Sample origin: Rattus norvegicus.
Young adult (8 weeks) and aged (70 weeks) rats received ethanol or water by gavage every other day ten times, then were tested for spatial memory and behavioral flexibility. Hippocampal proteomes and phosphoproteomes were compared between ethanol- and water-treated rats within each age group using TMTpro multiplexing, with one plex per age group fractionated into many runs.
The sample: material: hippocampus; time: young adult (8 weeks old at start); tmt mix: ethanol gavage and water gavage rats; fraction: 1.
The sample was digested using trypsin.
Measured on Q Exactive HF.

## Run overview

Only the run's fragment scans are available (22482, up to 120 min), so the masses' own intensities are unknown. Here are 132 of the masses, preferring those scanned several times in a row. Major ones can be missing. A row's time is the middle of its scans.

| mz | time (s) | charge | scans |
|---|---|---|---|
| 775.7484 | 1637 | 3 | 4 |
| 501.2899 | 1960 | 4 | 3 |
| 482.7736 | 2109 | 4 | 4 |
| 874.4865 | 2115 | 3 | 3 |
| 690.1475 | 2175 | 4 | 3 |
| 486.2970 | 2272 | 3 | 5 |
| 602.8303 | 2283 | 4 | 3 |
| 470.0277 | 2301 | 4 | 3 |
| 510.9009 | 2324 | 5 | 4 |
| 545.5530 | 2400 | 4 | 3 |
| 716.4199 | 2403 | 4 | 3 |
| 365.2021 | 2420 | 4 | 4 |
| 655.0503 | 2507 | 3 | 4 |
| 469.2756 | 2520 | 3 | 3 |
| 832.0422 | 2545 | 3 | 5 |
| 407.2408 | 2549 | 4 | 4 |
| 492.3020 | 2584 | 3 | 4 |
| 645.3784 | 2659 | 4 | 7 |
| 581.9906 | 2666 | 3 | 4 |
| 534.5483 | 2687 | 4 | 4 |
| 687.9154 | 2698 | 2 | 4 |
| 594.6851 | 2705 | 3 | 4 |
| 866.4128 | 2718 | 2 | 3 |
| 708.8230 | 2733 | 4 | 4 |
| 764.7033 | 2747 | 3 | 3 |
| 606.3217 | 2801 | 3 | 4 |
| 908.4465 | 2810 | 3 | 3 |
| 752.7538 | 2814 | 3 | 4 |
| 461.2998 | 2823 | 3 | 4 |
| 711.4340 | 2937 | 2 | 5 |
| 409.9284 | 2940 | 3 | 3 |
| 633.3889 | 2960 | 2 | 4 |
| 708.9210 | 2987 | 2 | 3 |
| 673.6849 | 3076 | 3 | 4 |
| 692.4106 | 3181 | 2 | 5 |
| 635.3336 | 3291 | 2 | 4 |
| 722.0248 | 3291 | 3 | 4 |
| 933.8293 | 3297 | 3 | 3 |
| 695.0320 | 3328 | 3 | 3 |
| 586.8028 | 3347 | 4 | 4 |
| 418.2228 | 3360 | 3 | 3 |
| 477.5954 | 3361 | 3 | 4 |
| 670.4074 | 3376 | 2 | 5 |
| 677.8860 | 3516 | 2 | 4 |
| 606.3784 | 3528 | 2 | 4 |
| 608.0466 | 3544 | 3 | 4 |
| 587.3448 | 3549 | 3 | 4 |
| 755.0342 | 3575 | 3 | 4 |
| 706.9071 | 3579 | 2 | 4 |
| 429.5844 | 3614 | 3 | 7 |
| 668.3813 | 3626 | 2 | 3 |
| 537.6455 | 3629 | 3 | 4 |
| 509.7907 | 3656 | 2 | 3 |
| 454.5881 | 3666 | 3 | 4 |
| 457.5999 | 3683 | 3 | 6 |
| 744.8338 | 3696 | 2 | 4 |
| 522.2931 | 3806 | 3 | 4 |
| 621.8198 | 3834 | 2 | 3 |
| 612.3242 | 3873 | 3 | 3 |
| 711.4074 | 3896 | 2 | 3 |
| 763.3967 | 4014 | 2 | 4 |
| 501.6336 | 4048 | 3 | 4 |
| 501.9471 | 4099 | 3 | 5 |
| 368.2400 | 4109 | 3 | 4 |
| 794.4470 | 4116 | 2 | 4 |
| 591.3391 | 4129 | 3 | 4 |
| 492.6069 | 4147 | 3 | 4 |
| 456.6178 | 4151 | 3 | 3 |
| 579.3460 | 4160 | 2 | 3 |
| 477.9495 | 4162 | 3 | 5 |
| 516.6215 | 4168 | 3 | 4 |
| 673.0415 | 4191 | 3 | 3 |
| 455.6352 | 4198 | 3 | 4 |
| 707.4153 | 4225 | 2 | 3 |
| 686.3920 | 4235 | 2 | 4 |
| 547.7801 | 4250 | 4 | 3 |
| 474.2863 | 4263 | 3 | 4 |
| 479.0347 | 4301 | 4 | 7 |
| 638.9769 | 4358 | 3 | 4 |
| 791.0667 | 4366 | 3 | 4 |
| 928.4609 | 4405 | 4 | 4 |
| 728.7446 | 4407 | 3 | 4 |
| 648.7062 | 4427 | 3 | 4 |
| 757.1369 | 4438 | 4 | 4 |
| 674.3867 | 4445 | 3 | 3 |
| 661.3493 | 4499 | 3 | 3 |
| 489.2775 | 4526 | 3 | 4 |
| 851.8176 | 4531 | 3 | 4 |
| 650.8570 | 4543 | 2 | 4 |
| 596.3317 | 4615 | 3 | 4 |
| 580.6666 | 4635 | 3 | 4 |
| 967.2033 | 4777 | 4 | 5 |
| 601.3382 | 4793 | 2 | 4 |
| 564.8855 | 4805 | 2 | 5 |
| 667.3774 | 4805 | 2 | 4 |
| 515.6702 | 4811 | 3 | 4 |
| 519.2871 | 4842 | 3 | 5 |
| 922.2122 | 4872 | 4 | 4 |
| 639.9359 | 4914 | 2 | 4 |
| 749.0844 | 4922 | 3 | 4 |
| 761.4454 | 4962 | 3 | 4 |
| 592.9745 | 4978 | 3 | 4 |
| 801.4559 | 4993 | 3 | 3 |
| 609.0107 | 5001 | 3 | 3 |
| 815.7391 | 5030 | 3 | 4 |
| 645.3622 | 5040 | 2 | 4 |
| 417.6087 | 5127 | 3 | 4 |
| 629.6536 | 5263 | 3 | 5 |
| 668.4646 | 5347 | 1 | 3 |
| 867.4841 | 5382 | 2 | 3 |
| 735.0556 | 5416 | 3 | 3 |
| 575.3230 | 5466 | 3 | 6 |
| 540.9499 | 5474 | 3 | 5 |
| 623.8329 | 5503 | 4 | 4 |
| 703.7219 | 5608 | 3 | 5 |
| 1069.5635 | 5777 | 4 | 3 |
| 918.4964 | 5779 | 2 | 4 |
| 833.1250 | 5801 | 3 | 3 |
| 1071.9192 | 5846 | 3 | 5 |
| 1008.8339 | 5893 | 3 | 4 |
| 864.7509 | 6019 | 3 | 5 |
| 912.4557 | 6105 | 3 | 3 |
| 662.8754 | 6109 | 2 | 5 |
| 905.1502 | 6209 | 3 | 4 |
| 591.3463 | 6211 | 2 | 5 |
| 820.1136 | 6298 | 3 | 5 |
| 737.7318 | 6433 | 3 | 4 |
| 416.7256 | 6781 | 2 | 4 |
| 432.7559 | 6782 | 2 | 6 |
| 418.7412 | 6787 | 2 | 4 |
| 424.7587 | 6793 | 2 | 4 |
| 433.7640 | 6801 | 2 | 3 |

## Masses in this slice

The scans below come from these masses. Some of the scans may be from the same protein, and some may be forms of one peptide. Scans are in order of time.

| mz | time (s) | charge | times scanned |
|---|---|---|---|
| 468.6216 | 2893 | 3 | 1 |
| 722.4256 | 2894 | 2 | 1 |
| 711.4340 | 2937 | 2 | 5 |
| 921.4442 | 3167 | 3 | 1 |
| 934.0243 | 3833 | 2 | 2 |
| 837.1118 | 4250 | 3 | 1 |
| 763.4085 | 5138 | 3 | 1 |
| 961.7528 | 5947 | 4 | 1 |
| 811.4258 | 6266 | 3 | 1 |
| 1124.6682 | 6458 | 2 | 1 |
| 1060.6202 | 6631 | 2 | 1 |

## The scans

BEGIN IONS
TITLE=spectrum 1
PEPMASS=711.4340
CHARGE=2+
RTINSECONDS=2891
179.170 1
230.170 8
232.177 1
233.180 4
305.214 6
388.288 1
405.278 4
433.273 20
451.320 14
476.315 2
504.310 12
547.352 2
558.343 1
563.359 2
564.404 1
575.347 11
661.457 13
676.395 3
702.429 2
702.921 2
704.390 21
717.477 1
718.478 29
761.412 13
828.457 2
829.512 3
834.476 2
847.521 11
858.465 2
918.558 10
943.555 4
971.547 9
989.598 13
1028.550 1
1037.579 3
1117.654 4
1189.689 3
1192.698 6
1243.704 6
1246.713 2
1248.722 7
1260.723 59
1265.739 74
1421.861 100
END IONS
Peptide candidates: {"[TMTpro]-QAAEGPLK[TMTpro]": 0.99}
Assigned peaks: intact tag = 305.214, a1 = 405.278, b1 = 433.273, y1 = 451.320, a2 = 476.315, b2 = 504.310, a3 = 547.352, y2 = 564.404, b3 = 575.347, y3 = 661.457, a4 = 676.395, prec-H2O²⁺ = 702.429, prec-NH3²⁺ = 702.921, b4 = 704.390, y4 = 718.478, b5 = 761.412, y5-H2O = 829.512, y5 = 847.521, b6 = 858.465, y6 = 918.558, a7 = 943.555, b7 = 971.547, y7 = 989.598, prec = 1421.861

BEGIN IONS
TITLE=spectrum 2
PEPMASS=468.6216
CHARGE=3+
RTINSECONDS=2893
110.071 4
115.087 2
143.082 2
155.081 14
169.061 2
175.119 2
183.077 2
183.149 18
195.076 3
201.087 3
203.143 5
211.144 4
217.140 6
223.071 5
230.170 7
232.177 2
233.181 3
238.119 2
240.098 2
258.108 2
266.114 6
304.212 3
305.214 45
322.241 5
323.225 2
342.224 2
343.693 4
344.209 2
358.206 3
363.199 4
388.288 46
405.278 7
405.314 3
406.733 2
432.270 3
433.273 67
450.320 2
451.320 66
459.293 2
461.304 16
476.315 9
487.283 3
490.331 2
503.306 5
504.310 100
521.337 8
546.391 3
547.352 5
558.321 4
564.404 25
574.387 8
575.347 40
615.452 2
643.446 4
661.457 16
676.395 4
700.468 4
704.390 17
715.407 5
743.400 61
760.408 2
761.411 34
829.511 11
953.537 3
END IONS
Peptide candidates: unidentified

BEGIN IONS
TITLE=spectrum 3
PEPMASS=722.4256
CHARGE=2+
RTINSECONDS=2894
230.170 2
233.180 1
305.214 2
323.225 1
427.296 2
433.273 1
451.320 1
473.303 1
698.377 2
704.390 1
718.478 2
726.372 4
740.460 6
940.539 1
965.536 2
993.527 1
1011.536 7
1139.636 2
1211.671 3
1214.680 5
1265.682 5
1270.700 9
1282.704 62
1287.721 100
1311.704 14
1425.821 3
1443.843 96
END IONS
Peptide candidates: {"[TMTpro]-QAAEGPLK[TMTpro] with a sodium ion in place of a proton (+21.982 Da); the site is not settled": 0.40}
Assigned peaks: intact tag = 305.214, b1 = 433.273, y1 = 451.320, a4 = 698.377, y4 = 718.478, b4 = 726.372, y6 = 940.539, a7 = 965.536, b7 = 993.527, prec = 1443.843

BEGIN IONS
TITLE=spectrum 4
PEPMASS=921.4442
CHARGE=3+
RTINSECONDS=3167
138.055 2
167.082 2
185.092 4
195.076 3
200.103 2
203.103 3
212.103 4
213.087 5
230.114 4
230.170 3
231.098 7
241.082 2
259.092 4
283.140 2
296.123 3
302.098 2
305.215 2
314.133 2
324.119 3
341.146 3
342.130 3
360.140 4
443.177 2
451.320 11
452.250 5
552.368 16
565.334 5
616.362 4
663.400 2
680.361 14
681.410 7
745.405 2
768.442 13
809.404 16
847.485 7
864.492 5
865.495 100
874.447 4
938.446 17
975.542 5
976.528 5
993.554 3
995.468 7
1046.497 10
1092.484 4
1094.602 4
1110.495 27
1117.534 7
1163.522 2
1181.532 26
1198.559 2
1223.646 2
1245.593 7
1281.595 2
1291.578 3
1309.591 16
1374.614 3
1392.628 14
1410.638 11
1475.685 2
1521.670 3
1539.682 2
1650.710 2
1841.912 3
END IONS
Peptide candidates: none found

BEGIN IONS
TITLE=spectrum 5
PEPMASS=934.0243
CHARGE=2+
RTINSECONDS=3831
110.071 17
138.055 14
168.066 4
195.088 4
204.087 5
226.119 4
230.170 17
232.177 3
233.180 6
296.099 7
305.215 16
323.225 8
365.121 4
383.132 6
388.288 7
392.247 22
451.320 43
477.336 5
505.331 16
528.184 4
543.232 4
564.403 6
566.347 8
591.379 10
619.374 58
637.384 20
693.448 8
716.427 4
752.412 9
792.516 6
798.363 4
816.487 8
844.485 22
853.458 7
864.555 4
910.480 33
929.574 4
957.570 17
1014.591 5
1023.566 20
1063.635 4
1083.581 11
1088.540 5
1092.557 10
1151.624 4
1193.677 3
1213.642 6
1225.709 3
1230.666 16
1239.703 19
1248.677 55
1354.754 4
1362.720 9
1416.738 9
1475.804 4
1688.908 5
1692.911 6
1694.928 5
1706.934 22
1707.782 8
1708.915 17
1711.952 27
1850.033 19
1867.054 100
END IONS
Peptide candidates: {"[TMTpro]-SLNPQLGTDADK[TMTpro]": 0.99}
Assigned peaks: internal-PQ = 226.119, intact tag = 305.215, b1 = 392.247, y1 = 451.320, a2 = 477.336, b2 = 505.331, y2 = 566.347, a3 = 591.379, b3 = 619.374, y3 = 637.384, b4 = 716.427, y4 = 752.412, a5 = 816.487, b5 = 844.485, y5 = 853.458, y6 = 910.480, a6 = 929.574, b6 = 957.570, b7 = 1014.591, y7 = 1023.566, y8 = 1151.624, b9-NH3 = 1213.642, b9 = 1230.666, y9 = 1248.677, y10 = 1362.720, b11 = 1416.738, y11 = 1475.804, prec = 1867.054

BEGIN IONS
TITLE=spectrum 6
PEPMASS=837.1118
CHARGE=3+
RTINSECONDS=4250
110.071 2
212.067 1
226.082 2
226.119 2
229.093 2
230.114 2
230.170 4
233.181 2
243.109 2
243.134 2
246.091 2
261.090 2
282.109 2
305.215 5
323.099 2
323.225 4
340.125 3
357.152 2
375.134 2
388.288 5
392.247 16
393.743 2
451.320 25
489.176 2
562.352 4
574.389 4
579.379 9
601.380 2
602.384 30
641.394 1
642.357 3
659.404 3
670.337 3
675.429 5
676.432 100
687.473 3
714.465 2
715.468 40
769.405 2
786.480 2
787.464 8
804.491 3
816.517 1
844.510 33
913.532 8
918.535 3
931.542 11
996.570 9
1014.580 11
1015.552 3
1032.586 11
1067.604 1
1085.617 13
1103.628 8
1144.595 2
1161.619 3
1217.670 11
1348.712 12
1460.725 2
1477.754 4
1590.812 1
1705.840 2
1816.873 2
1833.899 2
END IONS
Peptide candidates: {"[TMTpro]-SPLIESTANMENNQPQK[TMTpro]": 0.99}
Assigned peaks: internal-QP = 226.119, internal-NN = 229.093, internal-NQ = 243.109, internal-IE = 243.134, internal-NM = 246.091, internal-ME = 261.090, intact tag = 305.215, internal-NNQ = 357.152, internal-NME = 375.134, b1 = 392.247, y1 = 451.320, internal-NMEN = 489.176, y2-NH3 = 562.352, a3 = 574.389, y2 = 579.379, b3 = 602.384, y3-NH3 = 659.404, y3 = 676.432, a4 = 687.473, b4 = 715.468, y4-H2O = 786.480, y4-NH3 = 787.464, y4 = 804.491, a5 = 816.517, b5 = 844.510, b6-H2O = 913.532, y5 = 918.535, b6 = 931.542, b7-H2O = 1014.580, y6-NH3 = 1015.552, b7 = 1032.586, b8-H2O = 1085.617, b8 = 1103.628, y7-NH3 = 1144.595, y7 = 1161.619, b9 = 1217.670, b10 = 1348.712, b11-NH3 = 1460.725, b11 = 1477.754, b13 = 1705.840, b14-NH3 = 1816.873, b14 = 1833.899

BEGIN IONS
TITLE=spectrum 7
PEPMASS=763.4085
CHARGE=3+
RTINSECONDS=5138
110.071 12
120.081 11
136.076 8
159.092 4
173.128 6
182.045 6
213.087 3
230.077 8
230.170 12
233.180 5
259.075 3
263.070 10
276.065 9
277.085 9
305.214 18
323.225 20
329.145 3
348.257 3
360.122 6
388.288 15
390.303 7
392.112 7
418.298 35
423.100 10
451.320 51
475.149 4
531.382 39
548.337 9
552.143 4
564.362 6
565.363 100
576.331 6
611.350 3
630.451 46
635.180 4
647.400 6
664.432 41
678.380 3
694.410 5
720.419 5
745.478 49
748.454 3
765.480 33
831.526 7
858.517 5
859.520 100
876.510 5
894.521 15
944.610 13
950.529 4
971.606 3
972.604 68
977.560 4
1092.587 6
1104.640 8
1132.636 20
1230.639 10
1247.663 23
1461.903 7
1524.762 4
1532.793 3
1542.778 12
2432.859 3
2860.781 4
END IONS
Peptide candidates: {"[TMTpro]-ILVDNLC[Carbamidomethyl]DM[Oxidation]ETVNK[TMTpro]": 0.99}
Assigned peaks: internal-DN = 230.077, internal-M[Oxidation]E-H2O = 259.075, internal-DM[Oxidation] = 263.070, internal-C[Carbamidomethyl]D = 276.065, internal-M[Oxidation]E = 277.085, intact tag = 305.214, internal-VDN = 329.145, a1 = 390.303, internal-DM[Oxidation]E = 392.112, b1 = 418.298, internal-C[Carbamidomethyl]DM[Oxidation] = 423.100, y1 = 451.320, b2 = 531.382, y2-NH3 = 548.337, internal-C[Carbamidomethyl]DM[Oxidation]E = 552.143, y2 = 565.363, b3 = 630.451, y3-NH3 = 647.400, y3 = 664.432, b4 = 745.478, y4-NH3 = 748.454, y4 = 765.480, a5 = 831.526, b5 = 859.520, y5-H2O = 876.510, y5 = 894.521, a6 = 944.610, b6 = 972.604, y6-CH4SO = 977.560, y7-CH4SO = 1092.587, a7 = 1104.640, b7 = 1132.636, b8-NH3 = 1230.639, b8 = 1247.663

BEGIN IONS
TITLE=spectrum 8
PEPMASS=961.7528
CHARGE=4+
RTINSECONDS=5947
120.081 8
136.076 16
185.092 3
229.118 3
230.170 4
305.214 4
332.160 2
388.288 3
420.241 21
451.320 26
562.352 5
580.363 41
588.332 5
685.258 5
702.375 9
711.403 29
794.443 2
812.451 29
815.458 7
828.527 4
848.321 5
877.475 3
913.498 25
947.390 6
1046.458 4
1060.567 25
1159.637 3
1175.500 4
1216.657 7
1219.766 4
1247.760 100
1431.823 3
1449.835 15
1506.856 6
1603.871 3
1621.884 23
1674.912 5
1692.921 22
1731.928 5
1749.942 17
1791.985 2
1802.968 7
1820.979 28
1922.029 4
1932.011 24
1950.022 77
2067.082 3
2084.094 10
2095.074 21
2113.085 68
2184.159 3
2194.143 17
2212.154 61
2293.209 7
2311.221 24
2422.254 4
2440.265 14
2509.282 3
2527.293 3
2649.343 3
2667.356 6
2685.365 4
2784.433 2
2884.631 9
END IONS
Peptide candidates: {"[TMTpro]-DPANIK[TMTpro]W[Oxidation]GDAGAEYVVESTGVFTTMEK[TMTpro]": 0.90}
Assigned peaks: imm F = 120.081, imm Y = 136.076, internal-VE = 229.118, intact tag = 305.214, b1 = 420.241, y1 = 451.320, y2-H2O = 562.352, y2 = 580.363, b3 = 588.332, b4 = 702.375, y3 = 711.403, y4-H2O = 794.443, y4 = 812.451, b5 = 815.458, internal-PANIK[TMTpro] = 828.527, y5 = 913.498, y6 = 1060.567, y7 = 1159.637, y8 = 1216.657, a6 = 1219.766, b6 = 1247.760, b7-H2O = 1431.823, b7 = 1449.835, b8 = 1506.856, b9-H2O = 1603.871, b9 = 1621.884, b10-H2O = 1674.912, b10 = 1692.921, y13 = 1731.928, b11 = 1749.942, b12-H2O = 1802.968, b12 = 1820.979, a13 = 1922.029, b13-H2O = 1932.011, b13 = 1950.022, y16 = 2095.074, b14 = 2113.085, a15 = 2184.159, b15-H2O = 2194.143, b15 = 2212.154, b16-H2O = 2293.209, b16 = 2311.221, b17-H2O = 2422.254, b17 = 2440.265, b18-H2O = 2509.282, b18 = 2527.293, b20-H2O = 2667.356, b20 = 2685.365, b21 = 2784.433

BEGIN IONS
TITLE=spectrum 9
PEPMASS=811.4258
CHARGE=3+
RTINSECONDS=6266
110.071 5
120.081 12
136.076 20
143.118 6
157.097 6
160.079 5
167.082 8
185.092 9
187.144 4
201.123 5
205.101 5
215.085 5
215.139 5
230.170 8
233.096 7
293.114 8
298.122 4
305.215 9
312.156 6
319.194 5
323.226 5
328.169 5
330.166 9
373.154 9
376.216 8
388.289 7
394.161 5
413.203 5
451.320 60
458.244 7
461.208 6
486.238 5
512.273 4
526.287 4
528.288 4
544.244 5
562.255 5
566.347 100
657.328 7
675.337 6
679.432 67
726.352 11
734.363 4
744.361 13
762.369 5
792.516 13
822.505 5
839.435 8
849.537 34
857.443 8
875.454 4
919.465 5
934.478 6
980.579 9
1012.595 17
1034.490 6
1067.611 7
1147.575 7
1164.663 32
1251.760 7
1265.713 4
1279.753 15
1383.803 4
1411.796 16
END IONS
Peptide candidates: {"MTLDTLSIYETPSMGLLDK[TMTpro]": 0.99}
Assigned peaks: imm Y = 136.076, internal-PS-CO = 157.097, internal-PS-H2O = 167.082, internal-PS = 185.092, internal-TL-CO = 187.144, internal-LS = 201.123, a2 = 205.101, b2-H2O = 215.085, internal-TL = 215.139, b2 = 233.096, internal-YE = 293.114, intact tag = 305.215, internal-TLD-H2O = 312.156, b3-H2O = 328.169, internal-TLD = 330.166, internal-PSMG = 373.154, internal-YET = 394.161, y1 = 451.320, b4 = 461.208, internal-PSMGL = 486.238, b5-H2O = 544.244, b5 = 562.255, y2 = 566.347, b6-H2O = 657.328, b6 = 675.337, y3 = 679.432, b7-H2O = 744.361, b7 = 762.369, y4 = 792.516, y5 = 849.537, b8-H2O = 857.443, b8 = 875.454, y6 = 980.579, y7 = 1067.611, y8 = 1164.663, y9 = 1265.713

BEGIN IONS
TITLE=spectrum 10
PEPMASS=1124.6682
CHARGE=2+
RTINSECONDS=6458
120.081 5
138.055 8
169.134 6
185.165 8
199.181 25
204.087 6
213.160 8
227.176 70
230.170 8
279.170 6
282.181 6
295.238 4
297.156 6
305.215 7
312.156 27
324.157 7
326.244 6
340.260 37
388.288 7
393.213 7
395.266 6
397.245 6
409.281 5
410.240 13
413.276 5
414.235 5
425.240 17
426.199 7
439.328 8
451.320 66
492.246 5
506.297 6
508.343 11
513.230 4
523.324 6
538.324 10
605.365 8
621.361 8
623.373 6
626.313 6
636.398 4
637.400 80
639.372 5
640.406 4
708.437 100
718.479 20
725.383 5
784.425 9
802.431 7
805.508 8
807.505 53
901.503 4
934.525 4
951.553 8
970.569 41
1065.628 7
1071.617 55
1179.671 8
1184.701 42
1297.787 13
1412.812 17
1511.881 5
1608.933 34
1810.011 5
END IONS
Peptide candidates: {"LLIVSNPVDILTYVAWK[TMTpro]": 0.80, "IIIVSNPVDILTYVAWK[TMTpro]": 0.15}
Assigned peaks under the best match: internal-IV-CO = 185.165, a2 = 199.181, internal-IV = 213.160, b2 = 227.176, intact tag = 305.215, internal-PVD = 312.156, internal-LIV = 326.244, b3 = 340.260, internal-LIVS = 413.276, internal-IVSN = 414.235, internal-PVDI = 425.240, internal-NPVD = 426.199, b4 = 439.328, y1 = 451.320, internal-PVDIL = 538.324, b6-NH3 = 623.373, y2 = 637.400, internal-PVDILT = 639.372, b6 = 640.406, y3 = 708.437, y4 = 807.505, b9-NH3 = 934.525, b9 = 951.553, y5 = 970.569, y6 = 1071.617, y7 = 1184.701, y8 = 1297.787, y9 = 1412.812, y10 = 1511.881, y11 = 1608.933, y13 = 1810.011

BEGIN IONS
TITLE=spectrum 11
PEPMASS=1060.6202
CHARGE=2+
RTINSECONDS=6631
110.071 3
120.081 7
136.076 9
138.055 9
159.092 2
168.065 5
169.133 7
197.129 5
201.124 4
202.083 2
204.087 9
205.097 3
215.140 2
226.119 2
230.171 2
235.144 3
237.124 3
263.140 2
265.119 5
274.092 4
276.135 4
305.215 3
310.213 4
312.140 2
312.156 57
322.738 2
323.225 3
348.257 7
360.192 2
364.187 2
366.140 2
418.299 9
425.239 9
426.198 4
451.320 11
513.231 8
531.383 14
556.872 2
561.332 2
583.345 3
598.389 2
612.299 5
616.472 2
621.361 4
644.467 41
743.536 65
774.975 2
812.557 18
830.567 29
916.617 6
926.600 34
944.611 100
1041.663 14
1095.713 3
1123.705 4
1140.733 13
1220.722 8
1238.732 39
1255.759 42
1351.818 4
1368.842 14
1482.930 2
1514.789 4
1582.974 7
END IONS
Peptide candidates: {"[TMTpro]-LLIVSNPVDILTYVAW": 0.80, "[TMTpro]-IIIVSNPVDILTYVAW": 0.15}
Assigned peaks under the best match: imm Y = 136.076, imm W = 159.092, internal-PV-CO = 169.133, internal-PV = 197.129, internal-SN = 202.083, y1 = 205.097, internal-LT = 215.140, internal-YV-CO = 235.144, internal-TY-CO = 237.124, internal-YV = 263.140, internal-TY = 265.119, y2 = 276.135, intact tag = 305.215, internal-PVD = 312.156, internal-TYV = 364.187, b1 = 418.299, internal-PVDI = 425.239, internal-NPVD = 426.198, b2 = 531.383, a3 = 616.472, b3 = 644.467, b4 = 743.536, b5-H2O = 812.557, b5 = 830.567, a6 = 916.617, b6-H2O = 926.600, b6 = 944.611, b7 = 1041.663, b8-NH3 = 1123.705, b8 = 1140.733, b9-NH3 = 1238.732, b9 = 1255.759, b10-NH3 = 1351.818, b10 = 1368.842, b12 = 1582.974

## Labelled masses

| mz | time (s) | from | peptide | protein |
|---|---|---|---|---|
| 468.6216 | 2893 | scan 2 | unassigned | - |
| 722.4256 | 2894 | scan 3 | [TMTpro]-QAAEGPLK[TMTpro] plus a sodium ion in place of a proton (+21.982 Da), site not determined (only a guess) | Gapdh, if the peptide is right |
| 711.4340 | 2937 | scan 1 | [TMTpro]-QAAEGPLK[TMTpro] | Gapdh |
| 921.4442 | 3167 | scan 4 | unassigned | - |
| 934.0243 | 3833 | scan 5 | [TMTpro]-SLNPQLGTDADK[TMTpro] | Ldha |
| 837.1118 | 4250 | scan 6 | [TMTpro]-SPLIESTANMENNQPQK[TMTpro] | Ppp1r12a |
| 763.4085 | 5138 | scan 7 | [TMTpro]-ILVDNLC[Carbamidomethyl]DM[Oxidation]ETVNK[TMTpro] | Ppp1r12a |
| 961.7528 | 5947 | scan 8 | [TMTpro]-DPANIK[TMTpro]W[Oxidation]GDAGAEYVVESTGVFTTMEK[TMTpro] | Gapdh |
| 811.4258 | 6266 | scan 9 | MTLDTLSIYETPSMGLLDK[TMTpro] | Eif3b |
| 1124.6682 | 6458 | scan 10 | LLIVSNPVDILTYVAWK[TMTpro] (I or L uncertain) | Ldha |
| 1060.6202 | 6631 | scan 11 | [TMTpro]-LLIVSNPVDILTYVAW (I or L uncertain) | Ldha |

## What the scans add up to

- Scans 1 and 8: 2 peptides of Glyceraldehyde-3-phosphate dehydrogenase (Gapdh, P04797). These scans cover residues 79-105 and 262-269 of its 333 residues. Scan 3 may belong here too.
- Scans 5, 10 and 11: 3 peptides of L-lactate dehydrogenase A chain (Ldha, P04642). These scans cover residues 133-149 and 213-224 of its 332 residues.
- Scans 6 and 7: 2 peptides of Protein phosphatase 1 regulatory subunit 12A (Ppp1r12a, Q10728). These scans cover residues 250-263 and 299-315 of its 1032 residues.